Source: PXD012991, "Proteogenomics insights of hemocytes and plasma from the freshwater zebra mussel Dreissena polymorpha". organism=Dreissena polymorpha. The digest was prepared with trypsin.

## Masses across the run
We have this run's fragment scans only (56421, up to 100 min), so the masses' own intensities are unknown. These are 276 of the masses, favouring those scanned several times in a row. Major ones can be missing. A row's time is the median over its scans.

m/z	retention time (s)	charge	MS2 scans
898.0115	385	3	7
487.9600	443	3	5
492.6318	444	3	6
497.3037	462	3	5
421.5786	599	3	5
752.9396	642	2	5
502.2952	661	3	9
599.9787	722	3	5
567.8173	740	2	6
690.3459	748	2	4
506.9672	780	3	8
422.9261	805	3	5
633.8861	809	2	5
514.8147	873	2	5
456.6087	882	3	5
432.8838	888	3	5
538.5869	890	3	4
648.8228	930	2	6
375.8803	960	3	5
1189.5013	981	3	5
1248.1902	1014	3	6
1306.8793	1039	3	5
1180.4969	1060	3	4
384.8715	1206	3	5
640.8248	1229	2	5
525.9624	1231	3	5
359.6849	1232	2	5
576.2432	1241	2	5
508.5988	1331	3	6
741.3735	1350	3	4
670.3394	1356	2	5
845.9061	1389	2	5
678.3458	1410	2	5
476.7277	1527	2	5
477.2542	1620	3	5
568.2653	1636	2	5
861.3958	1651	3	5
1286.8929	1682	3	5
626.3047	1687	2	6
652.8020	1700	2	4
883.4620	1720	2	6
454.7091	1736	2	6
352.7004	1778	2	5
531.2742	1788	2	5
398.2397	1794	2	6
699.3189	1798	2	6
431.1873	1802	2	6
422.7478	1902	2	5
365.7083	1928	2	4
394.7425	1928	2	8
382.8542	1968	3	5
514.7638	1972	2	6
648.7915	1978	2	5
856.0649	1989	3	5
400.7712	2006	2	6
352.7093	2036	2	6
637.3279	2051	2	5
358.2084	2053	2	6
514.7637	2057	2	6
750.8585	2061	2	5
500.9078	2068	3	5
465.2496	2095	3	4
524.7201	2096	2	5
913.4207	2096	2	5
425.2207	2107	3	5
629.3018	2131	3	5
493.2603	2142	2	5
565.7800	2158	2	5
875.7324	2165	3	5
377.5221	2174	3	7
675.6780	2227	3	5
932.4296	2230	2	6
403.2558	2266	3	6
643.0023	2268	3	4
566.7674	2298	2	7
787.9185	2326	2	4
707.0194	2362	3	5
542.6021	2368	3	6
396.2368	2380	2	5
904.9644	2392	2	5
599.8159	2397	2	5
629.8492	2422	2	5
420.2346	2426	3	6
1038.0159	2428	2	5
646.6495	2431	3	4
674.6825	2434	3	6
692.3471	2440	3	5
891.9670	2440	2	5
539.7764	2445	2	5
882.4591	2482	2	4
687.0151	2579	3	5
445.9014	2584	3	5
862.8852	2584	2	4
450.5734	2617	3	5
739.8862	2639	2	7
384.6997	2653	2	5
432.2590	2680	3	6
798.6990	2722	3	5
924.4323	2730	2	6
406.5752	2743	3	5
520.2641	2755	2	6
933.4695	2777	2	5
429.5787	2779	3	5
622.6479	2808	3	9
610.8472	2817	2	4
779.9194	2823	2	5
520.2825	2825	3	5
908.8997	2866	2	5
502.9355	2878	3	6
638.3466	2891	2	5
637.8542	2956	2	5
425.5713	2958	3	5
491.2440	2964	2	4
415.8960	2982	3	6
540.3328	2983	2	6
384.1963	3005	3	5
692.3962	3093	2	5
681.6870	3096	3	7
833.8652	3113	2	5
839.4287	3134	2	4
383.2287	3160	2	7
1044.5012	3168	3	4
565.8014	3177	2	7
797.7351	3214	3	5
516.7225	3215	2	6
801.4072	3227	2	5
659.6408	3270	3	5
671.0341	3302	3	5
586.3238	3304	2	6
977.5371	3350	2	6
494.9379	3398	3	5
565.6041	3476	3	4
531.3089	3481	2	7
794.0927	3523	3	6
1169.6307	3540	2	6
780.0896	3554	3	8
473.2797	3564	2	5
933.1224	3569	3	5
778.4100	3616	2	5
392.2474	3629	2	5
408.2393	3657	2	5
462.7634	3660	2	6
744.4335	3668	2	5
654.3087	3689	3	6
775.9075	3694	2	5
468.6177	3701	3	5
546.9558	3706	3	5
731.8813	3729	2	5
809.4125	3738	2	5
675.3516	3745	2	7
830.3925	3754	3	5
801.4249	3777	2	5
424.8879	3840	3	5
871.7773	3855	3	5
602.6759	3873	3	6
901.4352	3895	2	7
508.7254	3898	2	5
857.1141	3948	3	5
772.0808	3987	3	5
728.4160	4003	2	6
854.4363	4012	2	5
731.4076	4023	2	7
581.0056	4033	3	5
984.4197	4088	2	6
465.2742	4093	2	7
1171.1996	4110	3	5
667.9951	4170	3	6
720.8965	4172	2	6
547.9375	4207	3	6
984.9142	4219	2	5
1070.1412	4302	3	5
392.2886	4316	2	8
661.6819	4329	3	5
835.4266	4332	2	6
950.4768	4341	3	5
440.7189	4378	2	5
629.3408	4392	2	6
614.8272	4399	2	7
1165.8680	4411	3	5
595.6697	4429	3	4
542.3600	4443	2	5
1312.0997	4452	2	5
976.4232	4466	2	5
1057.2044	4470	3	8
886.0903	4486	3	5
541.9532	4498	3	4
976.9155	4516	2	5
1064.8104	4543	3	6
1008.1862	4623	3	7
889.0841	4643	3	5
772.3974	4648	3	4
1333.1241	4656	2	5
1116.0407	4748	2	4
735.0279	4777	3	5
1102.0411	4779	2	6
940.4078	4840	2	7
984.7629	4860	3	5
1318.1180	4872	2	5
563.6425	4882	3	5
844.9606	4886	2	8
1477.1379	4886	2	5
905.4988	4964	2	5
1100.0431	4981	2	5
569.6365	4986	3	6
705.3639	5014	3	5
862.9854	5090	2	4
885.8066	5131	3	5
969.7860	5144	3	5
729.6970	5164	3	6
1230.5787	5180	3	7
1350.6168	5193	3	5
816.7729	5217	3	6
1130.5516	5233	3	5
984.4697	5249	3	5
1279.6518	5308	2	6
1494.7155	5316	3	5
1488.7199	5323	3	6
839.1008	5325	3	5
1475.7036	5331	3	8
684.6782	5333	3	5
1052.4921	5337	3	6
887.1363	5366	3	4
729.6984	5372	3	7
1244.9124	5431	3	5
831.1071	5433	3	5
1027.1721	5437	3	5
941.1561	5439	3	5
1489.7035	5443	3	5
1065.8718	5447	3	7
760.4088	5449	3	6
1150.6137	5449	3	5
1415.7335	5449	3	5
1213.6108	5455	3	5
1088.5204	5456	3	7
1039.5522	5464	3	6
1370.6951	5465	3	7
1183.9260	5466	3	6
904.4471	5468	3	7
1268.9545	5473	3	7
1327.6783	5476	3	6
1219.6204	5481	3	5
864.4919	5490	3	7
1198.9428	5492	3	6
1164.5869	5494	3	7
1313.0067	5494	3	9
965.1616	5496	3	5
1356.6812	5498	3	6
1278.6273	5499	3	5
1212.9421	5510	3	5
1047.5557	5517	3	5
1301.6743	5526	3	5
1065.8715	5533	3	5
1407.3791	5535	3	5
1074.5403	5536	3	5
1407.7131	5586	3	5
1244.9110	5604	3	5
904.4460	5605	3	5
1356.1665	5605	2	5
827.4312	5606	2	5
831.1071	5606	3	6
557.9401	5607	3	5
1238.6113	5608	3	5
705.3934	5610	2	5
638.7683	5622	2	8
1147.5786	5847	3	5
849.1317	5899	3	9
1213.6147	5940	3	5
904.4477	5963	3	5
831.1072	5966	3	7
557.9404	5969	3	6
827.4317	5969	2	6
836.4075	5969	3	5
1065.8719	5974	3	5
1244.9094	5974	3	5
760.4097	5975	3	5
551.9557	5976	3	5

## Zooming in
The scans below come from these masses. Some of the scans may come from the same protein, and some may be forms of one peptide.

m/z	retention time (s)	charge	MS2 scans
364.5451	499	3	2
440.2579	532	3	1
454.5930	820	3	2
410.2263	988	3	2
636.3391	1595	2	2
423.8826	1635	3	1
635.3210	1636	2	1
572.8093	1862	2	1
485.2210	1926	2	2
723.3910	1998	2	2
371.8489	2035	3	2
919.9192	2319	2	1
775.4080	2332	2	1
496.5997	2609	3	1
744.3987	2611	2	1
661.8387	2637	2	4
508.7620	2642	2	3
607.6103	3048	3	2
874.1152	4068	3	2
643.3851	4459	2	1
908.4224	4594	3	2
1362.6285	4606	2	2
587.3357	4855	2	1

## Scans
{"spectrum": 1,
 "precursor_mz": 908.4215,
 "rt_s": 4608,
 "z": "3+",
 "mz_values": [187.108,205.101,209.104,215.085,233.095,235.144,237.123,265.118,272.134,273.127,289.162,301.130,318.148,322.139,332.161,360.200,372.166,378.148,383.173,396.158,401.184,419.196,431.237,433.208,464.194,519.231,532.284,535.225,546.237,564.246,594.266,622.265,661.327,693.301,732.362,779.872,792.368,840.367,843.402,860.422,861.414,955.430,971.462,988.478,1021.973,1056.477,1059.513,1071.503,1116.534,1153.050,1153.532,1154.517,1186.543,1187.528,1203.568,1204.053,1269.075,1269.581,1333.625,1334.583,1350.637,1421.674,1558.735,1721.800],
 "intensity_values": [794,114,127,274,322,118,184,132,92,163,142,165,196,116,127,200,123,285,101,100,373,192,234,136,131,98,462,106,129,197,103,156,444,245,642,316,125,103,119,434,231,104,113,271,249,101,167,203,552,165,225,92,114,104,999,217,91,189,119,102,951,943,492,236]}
Peptide candidates:
1) SVMTYVSAYYHAFSGAQQAETAANR, confident, 99%
Fragment assignments: 289.16 y2, 360.20 y3, 431.24 y4, 532.28 y5, 661.33 y6, 732.36 y7, 860.42 y8, 988.48 y9, 1059.51 y10, 1116.53 y11, 1203.57 y12, 1350.64 y13, 1421.67 y14, 1558.74 y15, 779.87 y15^2, 1721.80 y16, 1021.97 y19^2, 1071.50 y20^2, 1269.08 y23^2, 187.11 b2, 318.15 b3, 419.20 b4, 272.13 y2-NH3, 843.40 y8-NH3, 971.46 y9-NH3, 1186.54 y12-NH3, 1333.63 y13-NH3, 401.18 b4-H2O, 564.25 b5-H2O, 205.10 MT-CO internal, 209.10 HA internal, 215.09 MT-H2O internal, 233.10 MT internal, 237.12 TY-CO internal, 265.12 TY internal, 301.13 YH internal, 322.14 SAY internal, 372.17 YHA internal, 378.15 MTY-H2O internal, 396.16 MTY internal, 464.19 YYH internal, 1269.58 y23^2 isotope

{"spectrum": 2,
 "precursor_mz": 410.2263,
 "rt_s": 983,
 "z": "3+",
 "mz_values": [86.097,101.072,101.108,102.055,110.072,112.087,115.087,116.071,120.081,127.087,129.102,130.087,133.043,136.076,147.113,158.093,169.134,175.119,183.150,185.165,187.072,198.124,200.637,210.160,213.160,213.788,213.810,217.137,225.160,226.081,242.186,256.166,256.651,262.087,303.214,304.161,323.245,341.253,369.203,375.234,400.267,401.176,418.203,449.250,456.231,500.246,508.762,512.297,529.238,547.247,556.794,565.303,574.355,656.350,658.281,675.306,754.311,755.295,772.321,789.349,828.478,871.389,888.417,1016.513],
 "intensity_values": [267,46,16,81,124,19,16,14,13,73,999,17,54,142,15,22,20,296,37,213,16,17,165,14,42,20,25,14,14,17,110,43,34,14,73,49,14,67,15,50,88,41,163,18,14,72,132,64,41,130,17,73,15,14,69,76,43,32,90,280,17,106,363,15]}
Peptide candidates:
1) VLKVNQENER, confident, 99%
Fragment assignments: 175.12 y1, 304.16 y2, 418.20 y3, 547.25 y4, 675.31 y5, 789.35 y6, 888.42 y7, 1016.51 y8, 508.76 y8^2, 565.30 y9^2, 213.16 b2, 341.25 b3, 158.09 y1-NH3, 401.18 y3-NH3, 529.24 y4-H2O, 658.28 y5-NH3, 772.32 y6-NH3, 871.39 y7-NH3, 500.25 y8-NH3^2, 323.25 b3-H2O, 185.17 a2, 242.19 LK internal, 86.10 Imm-L/I, 101.07 Imm-Q, 101.11 Imm-K, 102.06 Imm-E, 112.09 Imm-R-NH3

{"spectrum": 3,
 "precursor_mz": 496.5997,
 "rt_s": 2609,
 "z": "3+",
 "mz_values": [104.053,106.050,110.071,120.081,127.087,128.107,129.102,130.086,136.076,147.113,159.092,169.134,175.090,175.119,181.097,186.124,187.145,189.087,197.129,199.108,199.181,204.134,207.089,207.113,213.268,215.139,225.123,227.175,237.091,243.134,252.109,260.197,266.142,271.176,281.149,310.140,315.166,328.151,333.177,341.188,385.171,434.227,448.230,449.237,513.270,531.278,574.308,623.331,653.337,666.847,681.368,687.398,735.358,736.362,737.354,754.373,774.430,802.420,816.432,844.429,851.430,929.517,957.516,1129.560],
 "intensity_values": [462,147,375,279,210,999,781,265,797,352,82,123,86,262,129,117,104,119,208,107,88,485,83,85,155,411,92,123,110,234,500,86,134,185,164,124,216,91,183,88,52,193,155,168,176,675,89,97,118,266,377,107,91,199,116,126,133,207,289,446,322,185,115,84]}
Peptide candidates:
1) [Acetyl]-LSNRPAYLPTEGK, fairly confident, 85%
Fragment assignments: 147.11 y1, 204.13 y2, 333.18 y3, 434.23 y4, 531.28 y5, 266.14 y5^2, 623.33 y11^2, 666.85 y12^2, 243.13 b2, 681.37 b6, 341.19 b6^2, 844.43 b7, 957.52 b8, 129.10 y1-H2O, 130.09 y1-NH3, 186.12 y2-H2O, 315.17 y3-H2O, 225.12 b2-H2O, 128.11 a1, 215.14 a2, 816.43 a7, 929.52 a8, 181.10 PT-H2O internal, 199.11 PT internal, 310.14 PTE-H2O internal, 328.15 PTE internal, 385.17 PTEG internal, 136.08 Imm-Y

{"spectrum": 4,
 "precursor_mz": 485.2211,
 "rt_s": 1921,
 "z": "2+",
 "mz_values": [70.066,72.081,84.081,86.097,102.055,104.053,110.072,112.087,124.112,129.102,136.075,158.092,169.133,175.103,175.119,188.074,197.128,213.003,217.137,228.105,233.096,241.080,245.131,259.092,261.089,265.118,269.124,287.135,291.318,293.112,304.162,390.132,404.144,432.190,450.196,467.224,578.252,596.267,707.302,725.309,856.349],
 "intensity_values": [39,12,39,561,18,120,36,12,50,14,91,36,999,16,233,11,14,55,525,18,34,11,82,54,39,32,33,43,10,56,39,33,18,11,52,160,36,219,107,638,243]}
Peptide candidates:
1) LMEEYER, confident, 99%
Fragment assignments: 175.12 y1, 304.16 y2, 467.22 y3, 596.27 y4, 725.31 y5, 856.35 y6, 245.13 b2, 158.09 y1-NH3, 287.14 y2-NH3, 450.20 y3-NH3, 578.25 y4-H2O, 707.30 y5-H2O, 217.14 a2, 233.10 ME-CO internal, 241.08 EE-H2O internal, 259.09 EE internal, 261.09 ME internal, 265.12 EY-CO internal, 293.11 EY internal, 390.13 MEE internal, 86.10 Imm-L/I, 102.06 Imm-E, 104.05 Imm-M, 112.09 Imm-R-NH3, 136.08 Imm-Y

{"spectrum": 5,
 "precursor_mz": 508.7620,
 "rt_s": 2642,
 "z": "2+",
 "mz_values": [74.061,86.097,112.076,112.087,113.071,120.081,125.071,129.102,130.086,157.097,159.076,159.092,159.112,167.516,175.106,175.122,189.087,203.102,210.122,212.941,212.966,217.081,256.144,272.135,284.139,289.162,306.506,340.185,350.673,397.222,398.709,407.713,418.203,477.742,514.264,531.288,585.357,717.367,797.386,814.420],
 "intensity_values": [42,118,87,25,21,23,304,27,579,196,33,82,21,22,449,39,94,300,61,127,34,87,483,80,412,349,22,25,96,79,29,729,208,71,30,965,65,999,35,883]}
Peptide candidates:
1) TTPWLENR, confident, 99%
Fragment assignments: 289.16 y2, 418.20 y3, 531.29 y4, 717.37 y5, 814.42 y6, 407.71 y6^2, 203.10 b2, 272.14 y2-NH3, 514.26 y4-NH3, 350.67 y5-NH3^2, 797.39 y6-NH3, 398.71 y6-H2O^2, 74.06 a1, 175.11 a2, 256.14 PW-CO internal, 284.14 PW internal, 397.22 PWL internal, 86.10 Imm-L/I, 112.09 Imm-R-NH3, 159.09 Imm-W

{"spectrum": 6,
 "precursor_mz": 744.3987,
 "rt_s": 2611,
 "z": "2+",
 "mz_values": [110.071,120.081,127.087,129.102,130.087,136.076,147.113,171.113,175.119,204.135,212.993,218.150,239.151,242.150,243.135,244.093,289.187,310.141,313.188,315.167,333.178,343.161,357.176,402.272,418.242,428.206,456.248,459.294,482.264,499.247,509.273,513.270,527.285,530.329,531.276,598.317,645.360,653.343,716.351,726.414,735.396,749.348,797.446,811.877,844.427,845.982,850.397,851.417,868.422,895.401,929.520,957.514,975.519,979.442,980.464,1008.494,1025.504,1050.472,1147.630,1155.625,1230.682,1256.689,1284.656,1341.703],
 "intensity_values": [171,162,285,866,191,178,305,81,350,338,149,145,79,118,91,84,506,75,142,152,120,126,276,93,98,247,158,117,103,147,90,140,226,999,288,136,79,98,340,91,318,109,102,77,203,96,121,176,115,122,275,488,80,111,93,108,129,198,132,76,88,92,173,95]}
Same neutral mass as scan 3, in a different charge state and at about the same time. Shared peaks include scan 3's b2, b7, b8, y1, y2, y3 and y5.
Peptide candidates:
1) [Acetyl]-LSNRPAYLPTEGK, leaning, 80%
Fragment assignments: 147.11 y1, 204.14 y2, 333.18 y3, 531.28 y5, 975.52 y9, 243.14 b2, 357.18 b3, 513.27 b4, 844.43 b7, 957.51 b8, 1155.63 b10, 1284.66 b11, 1341.70 b12, 129.10 y1-H2O, 130.09 y1-NH3, 315.17 y3-H2O, 929.52 a8, 735.40 precursor-H2O^2, 136.08 Imm-Y

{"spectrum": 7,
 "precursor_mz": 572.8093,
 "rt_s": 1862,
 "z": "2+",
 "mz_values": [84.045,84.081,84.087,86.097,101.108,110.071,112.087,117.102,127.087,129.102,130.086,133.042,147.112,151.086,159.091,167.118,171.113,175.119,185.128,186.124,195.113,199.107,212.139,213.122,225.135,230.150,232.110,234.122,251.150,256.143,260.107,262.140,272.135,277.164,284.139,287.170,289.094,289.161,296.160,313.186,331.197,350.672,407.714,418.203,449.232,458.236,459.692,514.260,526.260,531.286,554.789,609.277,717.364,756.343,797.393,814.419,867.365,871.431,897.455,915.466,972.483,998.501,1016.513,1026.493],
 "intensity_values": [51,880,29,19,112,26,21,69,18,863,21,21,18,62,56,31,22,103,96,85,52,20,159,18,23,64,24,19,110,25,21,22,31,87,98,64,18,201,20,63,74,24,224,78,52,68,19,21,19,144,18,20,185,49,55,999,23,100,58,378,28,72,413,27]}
Compared with scan 5, the neutral mass is about 128.09 Da heavier. Shared peaks include that scan's y2, y3, y4, y5, y6 and y6^2. Shifted by that mass: that scan's b2 to 331.20 (b3 here).
Peptide candidates:
1) KTTPWLENR, confident, 99%
Fragment assignments: 175.12 y1, 289.16 y2, 418.20 y3, 531.29 y4, 717.36 y5, 814.42 y6, 407.71 y6^2, 915.47 y7, 458.24 y7^2, 1016.51 y8, 230.15 b2, 331.20 b3, 272.14 y2-NH3, 514.26 y4-NH3, 350.67 y5-NH3^2, 797.39 y6-NH3, 897.46 y7-H2O, 449.23 y7-H2O^2, 998.50 y8-H2O, 212.14 b2-H2O, 213.12 b2-NH3, 313.19 b3-H2O, 101.11 a1, 171.11 TP-CO internal, 199.11 TP internal, 256.14 PW-CO internal, 284.14 PW internal, 84.05 Imm-E-H2O, 84.08 Imm-K-NH3, 86.10 Imm-L/I, 112.09 Imm-R-NH3, 159.09 Imm-W

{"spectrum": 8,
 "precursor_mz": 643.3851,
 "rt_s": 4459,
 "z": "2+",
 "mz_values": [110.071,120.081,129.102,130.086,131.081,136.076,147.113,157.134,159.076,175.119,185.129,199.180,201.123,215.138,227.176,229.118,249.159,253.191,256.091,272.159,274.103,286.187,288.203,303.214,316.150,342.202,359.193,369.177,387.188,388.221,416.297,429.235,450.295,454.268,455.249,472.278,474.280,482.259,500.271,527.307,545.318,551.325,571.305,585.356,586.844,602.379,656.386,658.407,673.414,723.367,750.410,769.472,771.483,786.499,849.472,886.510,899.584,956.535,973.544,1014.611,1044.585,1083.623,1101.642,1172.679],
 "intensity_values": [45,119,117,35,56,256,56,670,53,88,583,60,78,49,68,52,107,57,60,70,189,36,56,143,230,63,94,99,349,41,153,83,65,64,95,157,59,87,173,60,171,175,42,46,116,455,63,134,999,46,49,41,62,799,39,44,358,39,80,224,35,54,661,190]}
Peptide candidates:
1) LASDLLAWIRK, confident, 99%
Fragment assignments: 147.11 y1, 303.21 y2, 416.30 y3, 602.38 y4, 673.41 y5, 786.50 y6, 899.58 y7, 450.30 y7^2, 1014.61 y8, 1101.64 y9, 551.33 y9^2, 1172.68 y10, 586.84 y10^2, 185.13 b2, 272.16 b3, 387.19 b4, 500.27 b5, 129.10 y1-H2O, 130.09 y1-NH3, 286.19 y2-NH3, 585.36 y4-NH3, 656.39 y5-NH3, 769.47 y6-NH3, 1083.62 y9-H2O, 369.18 b4-H2O, 482.26 b5-H2O, 157.13 a2, 359.19 a4, 472.28 a5, 131.08 AS-CO internal, 159.08 AS internal, 199.18 LL-CO internal, 201.12 DL-CO internal, 227.18 LL internal, 229.12 DL internal, 256.09 ASD-H2O internal, 274.10 ASD internal, 316.15 SDL internal, 342.20 DLL internal, 429.24 SDLL internal, 527.31 AWIR internal

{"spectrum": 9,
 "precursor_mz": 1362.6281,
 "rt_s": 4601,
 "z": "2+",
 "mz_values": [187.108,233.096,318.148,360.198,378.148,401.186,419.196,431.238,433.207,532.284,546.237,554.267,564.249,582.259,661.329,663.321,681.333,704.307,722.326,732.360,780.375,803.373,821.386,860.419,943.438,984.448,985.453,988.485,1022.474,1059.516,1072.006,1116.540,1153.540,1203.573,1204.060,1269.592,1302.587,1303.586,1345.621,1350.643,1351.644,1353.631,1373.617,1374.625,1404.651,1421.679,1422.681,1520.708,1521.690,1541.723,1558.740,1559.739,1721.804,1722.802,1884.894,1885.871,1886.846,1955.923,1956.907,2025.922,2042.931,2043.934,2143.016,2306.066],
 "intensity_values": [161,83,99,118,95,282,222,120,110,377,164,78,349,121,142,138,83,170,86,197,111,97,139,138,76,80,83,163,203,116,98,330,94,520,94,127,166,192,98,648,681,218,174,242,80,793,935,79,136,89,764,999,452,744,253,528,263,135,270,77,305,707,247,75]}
Peptide candidates: not identified

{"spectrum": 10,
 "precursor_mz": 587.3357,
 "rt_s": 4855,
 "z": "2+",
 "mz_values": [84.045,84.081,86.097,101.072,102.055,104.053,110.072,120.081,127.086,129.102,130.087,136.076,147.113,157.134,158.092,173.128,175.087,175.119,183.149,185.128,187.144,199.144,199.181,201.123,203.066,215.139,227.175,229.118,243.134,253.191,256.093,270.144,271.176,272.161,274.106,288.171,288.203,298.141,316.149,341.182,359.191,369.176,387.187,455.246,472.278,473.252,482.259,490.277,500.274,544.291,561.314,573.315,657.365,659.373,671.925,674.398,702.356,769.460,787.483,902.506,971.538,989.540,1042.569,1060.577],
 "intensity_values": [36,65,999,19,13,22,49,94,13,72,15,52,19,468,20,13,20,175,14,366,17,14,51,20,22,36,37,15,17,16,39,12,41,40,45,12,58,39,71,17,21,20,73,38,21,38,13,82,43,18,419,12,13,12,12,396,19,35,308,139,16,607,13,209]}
Against scan 8, this peptide measures about 112.10 Da lighter. The peaks in common include scan 8's b2, b3, b4 and b5. Moved by the same mass: that scan's y4 to 490.28 (y3 here), y5 to 561.31 (y4 here), y6 to 674.40 (y5 here), y7 to 787.48 (y6 here), y8 to 902.51 (y7 here).
Peptide candidates:
1) LASDLLAW[Oxidation]IR, fairly confident, 90%
Fragment assignments: 175.12 y1, 288.20 y2, 490.28 y3, 561.31 y4, 674.40 y5, 787.48 y6, 902.51 y7, 989.54 y8, 1060.58 y9, 185.13 b2, 272.16 b3, 387.19 b4, 500.27 b5, 158.09 y1-NH3, 271.18 y2-NH3, 473.25 y3-NH3, 544.29 y4-NH3, 657.37 y5-NH3, 971.54 y8-H2O, 1042.57 y9-H2O, 369.18 b4-H2O, 482.26 b5-H2O, 157.13 a2, 359.19 a4, 472.28 a5, 199.18 LL-CO internal, 201.12 DL-CO internal, 203.07 SD internal, 227.18 LL internal, 229.12 DL internal, 298.14 SDL-H2O internal, 316.15 SDL internal, 86.10 Imm-L/I

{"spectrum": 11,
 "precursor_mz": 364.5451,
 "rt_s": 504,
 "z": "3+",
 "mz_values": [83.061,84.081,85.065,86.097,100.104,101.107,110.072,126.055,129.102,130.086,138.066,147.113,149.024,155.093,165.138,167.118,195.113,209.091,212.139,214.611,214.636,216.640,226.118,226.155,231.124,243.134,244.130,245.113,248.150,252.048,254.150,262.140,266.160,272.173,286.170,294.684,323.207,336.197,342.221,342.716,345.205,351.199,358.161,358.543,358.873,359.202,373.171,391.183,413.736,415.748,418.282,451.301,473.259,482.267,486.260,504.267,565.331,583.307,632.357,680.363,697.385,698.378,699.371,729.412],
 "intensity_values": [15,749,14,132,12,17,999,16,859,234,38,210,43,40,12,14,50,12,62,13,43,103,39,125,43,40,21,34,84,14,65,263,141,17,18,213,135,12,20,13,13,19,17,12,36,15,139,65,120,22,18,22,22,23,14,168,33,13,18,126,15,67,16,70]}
Peptide candidates:
1) HKPPKLEDK, confident, 99%
Fragment assignments: 147.11 y1, 262.14 y2, 391.18 y3, 504.27 y4, 632.36 y5, 729.41 y6, 413.74 y7^2, 266.16 b2, 294.68 b5^2, 415.75 b7^2, 473.26 b8^2, 129.10 y1-H2O, 130.09 y1-NH3, 244.13 y2-H2O, 245.11 y2-NH3, 373.17 y3-H2O, 486.26 y4-H2O, 248.15 b2-H2O, 345.21 b3-H2O, 286.17 b5-NH3^2, 342.22 b6-H2O^2, 342.72 b6-NH3^2, 358.54 precursor-H2O^3, 358.87 precursor-NH3^3, 167.12 PP-CO internal, 195.11 PP internal, 226.16 KP internal, 243.13 LE internal, 323.21 KPP internal, 358.16 LED internal, 451.30 KPPK internal, 565.33 PPKLE internal, 583.31 PKLED internal, 680.36 PPKLED internal, 84.08 Imm-K-NH3, 86.10 Imm-L/I, 101.11 Imm-K, 110.07 Imm-H

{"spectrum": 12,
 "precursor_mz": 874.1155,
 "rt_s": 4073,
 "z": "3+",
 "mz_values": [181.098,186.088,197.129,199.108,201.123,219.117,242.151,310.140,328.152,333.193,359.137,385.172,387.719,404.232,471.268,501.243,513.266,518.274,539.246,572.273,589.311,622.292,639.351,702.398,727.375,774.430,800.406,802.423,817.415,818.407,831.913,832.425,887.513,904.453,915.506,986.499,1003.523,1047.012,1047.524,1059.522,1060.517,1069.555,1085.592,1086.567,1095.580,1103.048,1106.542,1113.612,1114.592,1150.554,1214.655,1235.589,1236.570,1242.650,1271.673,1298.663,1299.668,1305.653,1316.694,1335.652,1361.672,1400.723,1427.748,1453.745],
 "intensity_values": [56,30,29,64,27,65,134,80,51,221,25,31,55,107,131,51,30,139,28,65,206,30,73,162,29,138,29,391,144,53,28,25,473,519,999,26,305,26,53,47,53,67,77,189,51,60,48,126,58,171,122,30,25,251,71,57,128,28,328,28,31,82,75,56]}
Peptide candidates:
1) LSNRPAYLPTEGK[Carbamyl]M[Oxidation]VSDIANAWK, fairly confident, 90%
Fragment assignments: 333.19 y2, 404.23 y3, 518.27 y4, 589.31 y5, 702.40 y6, 817.42 y7, 904.45 y8, 1003.52 y9, 1150.55 y10, 201.12 b2, 471.27 b4, 639.35 b6, 802.42 b7, 915.51 b8, 1113.61 b10, 1242.65 b11, 1299.67 b12, 501.24 y4-NH3, 986.50 y9-NH3, 1086.57 y10-CH4SO, 1453.75 b13-NH3, 727.38 b13-NH3^2, 774.43 a7, 887.51 a8, 1214.66 a11, 1271.67 a12, 181.10 PT-H2O internal, 186.09 AN internal, 199.11 PT internal, 310.14 PTE-H2O internal, 328.15 PTE internal, 385.17 PTEG internal

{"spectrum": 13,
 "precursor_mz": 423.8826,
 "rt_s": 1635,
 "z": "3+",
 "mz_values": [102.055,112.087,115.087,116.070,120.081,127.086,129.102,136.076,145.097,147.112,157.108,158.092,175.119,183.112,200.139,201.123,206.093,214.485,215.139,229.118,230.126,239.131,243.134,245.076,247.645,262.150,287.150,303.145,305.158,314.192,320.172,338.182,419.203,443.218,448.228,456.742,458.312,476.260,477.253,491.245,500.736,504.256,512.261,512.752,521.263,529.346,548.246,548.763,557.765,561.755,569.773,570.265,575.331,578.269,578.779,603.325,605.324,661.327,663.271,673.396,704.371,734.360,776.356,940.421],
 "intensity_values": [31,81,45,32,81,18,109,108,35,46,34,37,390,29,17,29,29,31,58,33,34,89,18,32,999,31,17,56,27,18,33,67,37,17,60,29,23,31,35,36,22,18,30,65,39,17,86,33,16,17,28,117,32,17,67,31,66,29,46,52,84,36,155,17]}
Peptide candidates:
1) LDEFRDYRR, confident, 99%
Fragment assignments: 175.12 y1, 247.65 y3^2, 305.16 y4^2, 456.74 y6^2, 521.26 y7^2, 578.78 y8^2, 229.12 b2, 661.33 b5, 776.36 b6, 157.11 y1-H2O, 158.09 y1-NH3, 314.19 y2-NH3, 477.25 y3-NH3, 239.13 y3-NH3^2, 448.23 y6-NH3^2, 512.26 y7-H2O^2, 512.75 y7-NH3^2, 569.77 y8-H2O^2, 570.27 y8-NH3^2, 201.12 a2, 245.08 DE internal, 320.17 YR internal, 419.20 FRD internal, 548.25 DEFR internal, 102.06 Imm-E, 112.09 Imm-R-NH3, 120.08 Imm-F, 136.08 Imm-Y

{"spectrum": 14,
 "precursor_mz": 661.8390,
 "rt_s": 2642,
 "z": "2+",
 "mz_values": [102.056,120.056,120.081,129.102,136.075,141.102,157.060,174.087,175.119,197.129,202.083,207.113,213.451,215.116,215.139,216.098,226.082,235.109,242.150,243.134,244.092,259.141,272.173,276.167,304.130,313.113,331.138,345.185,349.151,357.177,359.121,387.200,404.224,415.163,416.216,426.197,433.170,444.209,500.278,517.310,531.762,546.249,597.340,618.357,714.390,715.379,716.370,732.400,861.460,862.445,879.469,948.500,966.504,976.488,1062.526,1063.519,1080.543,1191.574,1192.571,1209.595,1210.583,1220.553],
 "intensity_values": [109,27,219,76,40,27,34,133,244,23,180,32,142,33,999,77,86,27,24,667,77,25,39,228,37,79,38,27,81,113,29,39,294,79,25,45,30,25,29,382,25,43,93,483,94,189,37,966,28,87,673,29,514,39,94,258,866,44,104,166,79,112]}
Peptide candidates:
1) LENSFNTLQTR, confident, 99%
Fragment assignments: 175.12 y1, 276.17 y2, 404.22 y3, 517.31 y4, 618.36 y5, 732.40 y6, 879.47 y7, 966.50 y8, 1080.54 y9, 1209.60 y10, 243.13 b2, 357.18 b3, 444.21 b4, 259.14 y2-NH3, 387.20 y3-NH3, 500.28 y4-NH3, 714.39 y6-H2O, 715.38 y6-NH3, 861.46 y7-H2O, 862.45 y7-NH3, 1062.53 y9-H2O, 1063.52 y9-NH3, 1191.57 y10-H2O, 426.20 b4-H2O, 215.14 a2, 416.22 a4, 174.09 NS-CO internal, 202.08 NS internal, 207.11 SF-CO internal, 216.10 NT internal, 226.08 EN-H2O internal, 235.11 SF internal, 242.15 LQ internal, 244.09 EN internal, 331.14 NSF-H2O internal, 349.15 NSF internal, 102.06 Imm-E, 120.08 Imm-F

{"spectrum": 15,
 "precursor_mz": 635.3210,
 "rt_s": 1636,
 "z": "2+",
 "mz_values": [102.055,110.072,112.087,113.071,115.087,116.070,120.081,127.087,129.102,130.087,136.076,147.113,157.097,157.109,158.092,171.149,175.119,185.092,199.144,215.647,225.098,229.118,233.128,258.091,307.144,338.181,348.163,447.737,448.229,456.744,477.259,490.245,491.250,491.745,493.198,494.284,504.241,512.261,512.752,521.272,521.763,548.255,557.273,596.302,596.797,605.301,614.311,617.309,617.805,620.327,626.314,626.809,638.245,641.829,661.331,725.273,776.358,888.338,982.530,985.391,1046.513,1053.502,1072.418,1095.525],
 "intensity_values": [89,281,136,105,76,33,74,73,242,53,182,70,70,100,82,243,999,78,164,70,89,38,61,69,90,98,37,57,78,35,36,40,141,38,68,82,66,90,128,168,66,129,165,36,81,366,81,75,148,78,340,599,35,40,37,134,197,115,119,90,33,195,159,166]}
The same neutral mass as scan 13, in a different charge state and at about the same time. Shared peaks include that scan's b2, b5, b6, y1 and y6^2.
Peptide candidates:
1) LDEFRDYRR, fairly confident, 90%
Fragment assignments: 175.12 y1, 494.28 y3, 456.74 y6^2, 229.12 b2, 661.33 b5, 776.36 b6, 1095.53 b8, 157.11 y1-H2O, 158.09 y1-NH3, 477.26 y3-NH3, 447.74 y6-H2O^2, 448.23 y6-NH3^2, 512.26 y7-H2O^2, 512.75 y7-NH3^2, 626.31 precursor-H2O^2, 626.81 precursor-NH3^2, 102.06 Imm-E, 112.09 Imm-R-NH3, 120.08 Imm-F, 136.08 Imm-Y
Further peaks fit a co-eluting peptide: VVSPYSSEDC[Carbamidomethyl]K (2+), giving 147.11 y1, 199.14 b2, 307.14 y2, 638.25 y5, 725.27 y6, 888.34 y7, 985.39 y8

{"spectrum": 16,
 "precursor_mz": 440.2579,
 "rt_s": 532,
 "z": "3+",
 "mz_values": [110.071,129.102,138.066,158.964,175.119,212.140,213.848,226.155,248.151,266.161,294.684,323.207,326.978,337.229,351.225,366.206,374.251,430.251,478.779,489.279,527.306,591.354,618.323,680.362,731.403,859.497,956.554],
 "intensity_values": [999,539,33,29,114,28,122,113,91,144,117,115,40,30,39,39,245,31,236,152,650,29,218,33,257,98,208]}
Compared with scan 11, the neutral mass is about 227.14 Da heavier. Recurring here: that scan's b2 and b5^2. Moved by the same mass: that scan's y1 to 374.25 (y3 here), y2 to 489.28 (y4 here), y3 to 618.32 (y5 here), y4 to 731.40 (y6 here), y5 to 859.50 (y7 here).
Peptide candidates:
1) HKPPKLEDKAR, confident, 99%
Fragment assignments: 175.12 y1, 374.25 y3, 489.28 y4, 618.32 y5, 731.40 y6, 366.21 y6^2, 859.50 y7, 430.25 y7^2, 956.55 y8, 478.78 y8^2, 527.31 y9^2, 591.35 y10^2, 266.16 b2, 294.68 b5^2, 351.23 b6^2, 248.15 b2-H2O, 226.16 KP internal, 323.21 KPP internal, 680.36 PPKLED internal, 110.07 Imm-H

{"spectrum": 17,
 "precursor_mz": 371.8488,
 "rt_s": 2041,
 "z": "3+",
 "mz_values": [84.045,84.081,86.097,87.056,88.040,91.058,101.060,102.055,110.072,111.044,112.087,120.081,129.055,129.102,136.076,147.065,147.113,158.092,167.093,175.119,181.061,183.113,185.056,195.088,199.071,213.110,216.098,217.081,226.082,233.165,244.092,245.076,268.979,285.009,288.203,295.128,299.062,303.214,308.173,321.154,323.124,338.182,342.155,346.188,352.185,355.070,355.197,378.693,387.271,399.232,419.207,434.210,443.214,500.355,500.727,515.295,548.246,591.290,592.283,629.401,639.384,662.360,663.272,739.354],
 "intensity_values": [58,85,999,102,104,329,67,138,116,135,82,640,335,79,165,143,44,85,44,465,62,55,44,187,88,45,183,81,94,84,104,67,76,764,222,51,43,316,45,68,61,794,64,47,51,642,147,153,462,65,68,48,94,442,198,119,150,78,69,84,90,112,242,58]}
Relative to scan 13, the neutral mass is about 156.10 Da lighter. The peaks in common include scan 13's y1. Shifted by that mass, divided by the ion's charge: that scan's y6^2 to 378.69 (y5^2 here), y7^2 to 443.21 (y6^2 here), y8^2 to 500.73 (y7^2 here).
Peptide candidates:
1) LDEFRDYR, fairly confident, 95%
Fragment assignments: 175.12 y1, 338.18 y2, 378.69 y5^2, 443.21 y6^2, 500.73 y7^2, 158.09 y1-NH3, 321.15 y2-NH3, 592.28 y4-NH3, 739.35 y5-NH3, 434.21 y6-H2O^2, 419.21 FRD internal, 548.25 DEFR internal, 84.05 Imm-E-H2O, 86.10 Imm-L/I, 88.04 Imm-D, 102.06 Imm-E, 112.09 Imm-R-NH3, 120.08 Imm-F, 136.08 Imm-Y

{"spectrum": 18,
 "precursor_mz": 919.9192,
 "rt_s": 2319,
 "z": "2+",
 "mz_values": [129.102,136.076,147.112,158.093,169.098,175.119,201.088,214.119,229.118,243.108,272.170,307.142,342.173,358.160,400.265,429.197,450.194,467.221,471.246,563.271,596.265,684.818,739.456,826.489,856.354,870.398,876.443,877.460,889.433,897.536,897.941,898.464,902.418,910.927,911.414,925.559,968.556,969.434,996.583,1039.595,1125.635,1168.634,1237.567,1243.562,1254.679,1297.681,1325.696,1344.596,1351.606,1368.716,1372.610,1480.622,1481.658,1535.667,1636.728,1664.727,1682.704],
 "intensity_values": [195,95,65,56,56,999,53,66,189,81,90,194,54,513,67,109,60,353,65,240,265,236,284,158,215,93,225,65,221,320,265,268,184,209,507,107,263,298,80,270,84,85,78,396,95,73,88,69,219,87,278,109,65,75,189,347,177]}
Compared with scan 4, this peptide measures about 869.40 Da heavier. Recurring here: scan 4's y1, y3, y4 and y6.
Peptide candidates:
1) VNQENERLMEEYER, confident, 99%
Fragment assignments: 175.12 y1, 467.22 y3, 596.27 y4, 856.35 y6, 969.43 y7, 563.27 y8^2, 684.82 y10^2, 214.12 b2, 342.17 b3, 870.40 b7, 1243.56 b10, 1372.61 b11, 1535.67 b12, 1664.73 b13, 158.09 y1-NH3, 450.19 y3-NH3, 1237.57 y9-NH3, 1351.61 y10-NH3, 1480.62 y11-NH3, 1636.73 a13, 910.93 precursor-H2O^2, 911.41 precursor-NH3^2, 243.11 NQ internal, 136.08 Imm-Y

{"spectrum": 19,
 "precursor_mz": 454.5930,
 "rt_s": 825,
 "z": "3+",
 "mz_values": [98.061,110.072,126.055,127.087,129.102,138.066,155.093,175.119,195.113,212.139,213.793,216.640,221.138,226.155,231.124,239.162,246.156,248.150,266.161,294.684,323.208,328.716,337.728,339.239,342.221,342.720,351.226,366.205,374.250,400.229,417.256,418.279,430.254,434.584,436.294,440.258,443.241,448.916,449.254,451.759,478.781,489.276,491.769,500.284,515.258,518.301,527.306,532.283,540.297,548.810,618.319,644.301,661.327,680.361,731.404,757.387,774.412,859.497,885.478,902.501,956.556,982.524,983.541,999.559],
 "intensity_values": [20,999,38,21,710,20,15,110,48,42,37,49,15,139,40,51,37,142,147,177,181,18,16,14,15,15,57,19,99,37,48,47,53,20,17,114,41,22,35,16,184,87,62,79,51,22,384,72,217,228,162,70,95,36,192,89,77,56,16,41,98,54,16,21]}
Compared with scan 16, this peptide measures about 43.01 Da heavier. Recurring here: that scan's b2, b5^2, b6^2 and y1. Shifted by that mass: scan 16's y3 to 417.26, y4 to 532.28, y5 to 661.33, y6 to 774.41, y7 to 902.50.
Peptide candidates:
1) HKPPKLEDK[Carbamyl]AR, fairly confident, 90%
Fragment assignments: 175.12 y1, 246.16 y2, 417.26 y3, 532.28 y4, 661.33 y5, 774.41 y6, 902.50 y7, 451.76 y7^2, 999.56 y8, 500.28 y8^2, 548.81 y9^2, 266.16 b2, 294.68 b5^2, 351.23 b6^2, 400.23 y3-NH3, 515.26 y4-NH3, 644.30 y5-NH3, 757.39 y6-NH3, 885.48 y7-NH3, 982.52 y8-NH3, 491.77 y8-NH3^2, 540.30 y9-NH3^2, 248.15 b2-H2O, 443.24 b4-NH3, 342.22 b6-H2O^2, 448.92 precursor-NH3^3, 195.11 PP internal, 226.16 KP internal, 323.21 KPP internal, 339.24 PKL internal, 436.29 PPKL internal, 680.36 PPKLED internal, 110.07 Imm-H, 449.25 precursor-NH3^3 isotope

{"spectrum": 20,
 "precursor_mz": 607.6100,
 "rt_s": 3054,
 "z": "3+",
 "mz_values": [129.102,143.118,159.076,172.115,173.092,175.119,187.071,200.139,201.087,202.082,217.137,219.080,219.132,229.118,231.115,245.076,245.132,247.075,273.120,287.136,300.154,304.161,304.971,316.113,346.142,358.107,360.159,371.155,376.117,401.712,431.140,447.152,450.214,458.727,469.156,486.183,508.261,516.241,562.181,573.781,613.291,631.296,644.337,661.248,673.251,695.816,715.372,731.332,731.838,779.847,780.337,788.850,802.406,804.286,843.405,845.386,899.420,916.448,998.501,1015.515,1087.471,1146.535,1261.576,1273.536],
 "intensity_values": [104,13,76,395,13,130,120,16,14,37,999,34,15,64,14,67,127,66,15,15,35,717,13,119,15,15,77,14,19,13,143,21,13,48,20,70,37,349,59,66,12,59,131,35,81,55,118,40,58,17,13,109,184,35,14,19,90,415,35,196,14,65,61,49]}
Peptide candidates:
1) MLDAEDMVNSAKPDER, confident, 99%
Fragment assignments: 175.12 y1, 304.16 y2, 516.24 y4, 644.34 y5, 715.37 y6, 802.41 y7, 916.45 y8, 458.73 y8^2, 1015.52 y9, 508.26 y9^2, 573.78 y10^2, 1261.58 y11, 631.30 y11^2, 695.82 y12^2, 731.33 y13^2, 788.85 y14^2, 845.39 y15^2, 245.13 b2, 360.16 b3, 287.14 y2-NH3, 899.42 y8-NH3, 450.21 y8-NH3^2, 779.85 y14-H2O^2, 780.34 y14-NH3^2, 217.14 a2, 159.08 SA internal, 173.09 AE-CO internal, 187.07 DA internal, 200.14 AK internal, 201.09 AE internal, 202.08 NS internal, 219.08 DM-CO internal, 229.12 LD internal, 231.12 MV internal, 245.08 ED internal, 247.08 DM internal, 273.12 NSA internal, 300.15 LDA internal, 316.11 DAE internal, 346.14 DMV internal, 358.11 EDM-H2O internal, 376.12 EDM internal, 431.14 DAED internal, 447.15 AEDM internal, 731.84 y13^2 isotope

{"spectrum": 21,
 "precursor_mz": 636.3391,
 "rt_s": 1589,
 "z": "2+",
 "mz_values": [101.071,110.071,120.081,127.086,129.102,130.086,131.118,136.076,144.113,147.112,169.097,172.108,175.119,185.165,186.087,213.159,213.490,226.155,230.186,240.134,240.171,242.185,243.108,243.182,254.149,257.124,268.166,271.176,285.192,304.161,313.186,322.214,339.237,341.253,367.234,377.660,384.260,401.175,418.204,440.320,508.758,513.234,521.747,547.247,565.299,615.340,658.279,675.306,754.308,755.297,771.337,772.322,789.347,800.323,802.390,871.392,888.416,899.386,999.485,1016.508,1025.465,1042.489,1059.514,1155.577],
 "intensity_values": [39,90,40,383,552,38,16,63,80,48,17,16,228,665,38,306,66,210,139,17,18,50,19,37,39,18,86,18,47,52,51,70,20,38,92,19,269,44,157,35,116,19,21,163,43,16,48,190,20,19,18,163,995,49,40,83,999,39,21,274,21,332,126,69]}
Relative to scan 2, this peptide measures about 43.01 Da heavier. Shared peaks include that scan's b2, y1, y2, y3, y4, y5, y6 and y7. Shifted by that mass: scan 2's b3 to 384.26, y8 to 1059.51.
Peptide candidates:
1) VLK[Carbamyl]VNQENER, leaning, 70%
2) [Carbamyl]-VLKVNQENER, doubtful, 20%
The fragments leave the site open.
Fragment assignments (first sequence): 175.12 y1, 304.16 y2, 418.20 y3, 547.25 y4, 675.31 y5, 789.35 y6, 888.42 y7, 1059.51 y8, 213.16 b2, 384.26 b3, 401.18 y3-NH3, 658.28 y5-NH3, 771.34 y6-H2O, 772.32 y6-NH3, 871.39 y7-NH3, 1042.49 y8-NH3, 521.75 y8-NH3^2, 1155.58 y9-NH3, 367.23 b3-NH3, 185.17 a2, 243.11 NQ internal, 243.18 K[Carbamyl]V-CO internal, 271.18 K[Carbamyl]V internal, 285.19 LK[Carbamyl] internal, 101.07 Imm-Q

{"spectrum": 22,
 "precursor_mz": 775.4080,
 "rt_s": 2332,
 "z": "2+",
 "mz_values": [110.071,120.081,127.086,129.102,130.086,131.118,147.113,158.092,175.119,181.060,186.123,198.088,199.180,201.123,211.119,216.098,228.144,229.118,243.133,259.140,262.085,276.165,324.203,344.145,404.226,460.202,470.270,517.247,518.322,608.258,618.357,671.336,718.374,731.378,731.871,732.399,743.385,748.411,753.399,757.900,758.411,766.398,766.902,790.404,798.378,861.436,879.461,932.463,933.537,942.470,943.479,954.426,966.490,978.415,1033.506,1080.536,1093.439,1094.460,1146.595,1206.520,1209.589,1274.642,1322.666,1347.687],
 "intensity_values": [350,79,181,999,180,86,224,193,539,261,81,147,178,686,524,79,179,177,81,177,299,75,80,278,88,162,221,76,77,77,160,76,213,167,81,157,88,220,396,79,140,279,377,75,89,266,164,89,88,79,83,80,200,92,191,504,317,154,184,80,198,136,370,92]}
Compared with scan 14, the neutral mass is about 227.14 Da heavier. The peaks in common include that scan's y2, y3, y5, y6, y7, y8, y9 and y10. Moved by the same mass: that scan's b2 to 470.27 (b4 here), b4 to 671.34 (b6 here).
Peptide candidates:
1) ARLENSFNTLQTR, confident, 99%
Fragment assignments: 175.12 y1, 276.17 y2, 404.23 y3, 618.36 y5, 732.40 y6, 879.46 y7, 966.49 y8, 1080.54 y9, 1209.59 y10, 1322.67 y11, 228.14 b2, 470.27 b4, 671.34 b6, 932.46 b8, 1033.51 b9, 517.25 b9^2, 1146.60 b10, 1274.64 b11, 158.09 y1-NH3, 259.14 y2-NH3, 731.38 y12-NH3^2, 211.12 b2-NH3, 324.20 b3-NH3, 766.40 precursor-H2O^2, 766.90 precursor-NH3^2, 198.09 NT-H2O internal, 216.10 NT internal, 243.13 LE internal, 120.08 Imm-F

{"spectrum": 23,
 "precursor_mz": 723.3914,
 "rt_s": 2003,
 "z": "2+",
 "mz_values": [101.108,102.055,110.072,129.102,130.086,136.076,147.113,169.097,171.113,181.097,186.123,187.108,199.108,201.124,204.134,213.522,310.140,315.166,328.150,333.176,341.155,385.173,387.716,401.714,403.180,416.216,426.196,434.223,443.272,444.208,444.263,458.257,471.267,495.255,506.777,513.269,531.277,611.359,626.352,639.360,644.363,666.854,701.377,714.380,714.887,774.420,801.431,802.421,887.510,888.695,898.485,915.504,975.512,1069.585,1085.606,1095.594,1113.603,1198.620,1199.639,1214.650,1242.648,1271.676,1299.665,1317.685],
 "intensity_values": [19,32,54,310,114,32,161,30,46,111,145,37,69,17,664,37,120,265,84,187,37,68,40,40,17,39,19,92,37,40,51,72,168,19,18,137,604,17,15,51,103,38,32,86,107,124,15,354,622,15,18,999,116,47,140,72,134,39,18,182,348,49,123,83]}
Relative to scan 3, this peptide measures about 42.01 Da lighter. The peaks in common include scan 3's y1, y2, y3, y4, y5 and y12^2. Moved by the same mass: that scan's b2 to 201.12, b6 to 639.36, b7 to 802.42, b8 to 915.50.
Peptide candidates:
1) LSNRPAYLPTEGK, confident, 99%
Fragment assignments: 147.11 y1, 204.13 y2, 333.18 y3, 434.22 y4, 531.28 y5, 644.36 y6, 975.51 y9, 666.85 y12^2, 201.12 b2, 315.17 b3, 471.27 b4, 639.36 b6, 802.42 b7, 401.71 b7^2, 915.50 b8, 458.26 b8^2, 506.78 b9^2, 1113.60 b10, 1242.65 b11, 1299.67 b12, 129.10 y1-H2O, 130.09 y1-NH3, 186.12 y2-H2O, 187.11 y2-NH3, 416.22 y4-H2O, 513.27 y5-H2O, 626.35 y6-H2O, 898.49 b8-NH3, 1095.59 b10-H2O, 443.27 a4, 611.36 a6, 774.42 a7, 887.51 a8, 1085.61 a10, 1214.65 a11, 1271.68 a12, 714.38 precursor-H2O^2, 169.10 PA internal, 171.11 PT-CO internal, 181.10 PT-H2O internal, 199.11 PT internal, 310.14 PTE-H2O internal, 328.15 PTE internal, 385.17 PTEG internal, 101.11 Imm-K, 102.06 Imm-E, 136.08 Imm-Y, 714.89 precursor-H2O^2 isotope

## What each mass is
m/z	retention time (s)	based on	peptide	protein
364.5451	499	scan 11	HKPPKLEDK	F-actin cross-linking protein (A0A9D4KXE1)
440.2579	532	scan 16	HKPPKLEDKAR	F-actin cross-linking protein (A0A9D4KXE1)
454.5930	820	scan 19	HKPPKLEDK[Carbamyl]AR	F-actin cross-linking protein (A0A9D4KXE1)
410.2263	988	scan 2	VLKVNQENER	F-actin cross-linking protein (A0A9D4KXE1)
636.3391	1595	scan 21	VLK[Carbamyl]VNQENER (site uncertain)	F-actin cross-linking protein (A0A9D4KXE1)
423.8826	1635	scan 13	LDEFRDYRR	F-actin cross-linking protein (A0A9D4KXE1)
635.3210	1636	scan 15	LDEFRDYRR	F-actin cross-linking protein (A0A9D4KXE1)
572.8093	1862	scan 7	KTTPWLENR	F-actin cross-linking protein (A0A9D4KXE1)
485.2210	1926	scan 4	LMEEYER	F-actin cross-linking protein (A0A9D4KXE1)
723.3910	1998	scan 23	LSNRPAYLPTEGK	F-actin cross-linking protein (A0A9D4KXE1)
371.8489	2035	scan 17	LDEFRDYR	F-actin cross-linking protein (A0A9D4KXE1)
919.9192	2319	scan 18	VNQENERLMEEYER	F-actin cross-linking protein (A0A9D4KXE1)
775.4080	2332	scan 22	ARLENSFNTLQTR	F-actin cross-linking protein (A0A9D4KXE1)
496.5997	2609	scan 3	[Acetyl]-LSNRPAYLPTEGK	F-actin cross-linking protein (A0A9D4KXE1)
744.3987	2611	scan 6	[Acetyl]-LSNRPAYLPTEGK (uncertain)	F-actin cross-linking protein (A0A9D4KXE1), if the peptide is right
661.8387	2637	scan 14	LENSFNTLQTR	F-actin cross-linking protein (A0A9D4KXE1)
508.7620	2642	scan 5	TTPWLENR	F-actin cross-linking protein (A0A9D4KXE1)
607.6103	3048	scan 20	MLDAEDMVNSAKPDER	F-actin cross-linking protein (A0A9D4KXE1)
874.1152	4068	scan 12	LSNRPAYLPTEGK[Carbamyl]M[Oxidation]VSDIANAWK	F-actin cross-linking protein (A0A9D4KXE1)
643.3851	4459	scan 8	LASDLLAWIRK	F-actin cross-linking protein (A0A9D4KXE1)
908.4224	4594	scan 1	SVMTYVSAYYHAFSGAQQAETAANR	F-actin cross-linking protein (A0A9D4KXE1)
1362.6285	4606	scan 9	not assigned	-
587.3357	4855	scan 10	LASDLLAW[Oxidation]IR	F-actin cross-linking protein (A0A9D4KXE1)

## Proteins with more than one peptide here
- Scans 1, 2, 3, 4, 5, 7, 8, 10, 11, 12, 13, 14, 15, 16, 17, 18, 19, 20, 21, 22 and 23: 17 peptides of F-actin cross-linking protein (DPMN_090261, A0A9D4KXE1). These scans cover residues 220-260, 264-299, 312-320, 322-343 and 346-368 of its 927 residues. Scan 6 may belong here too.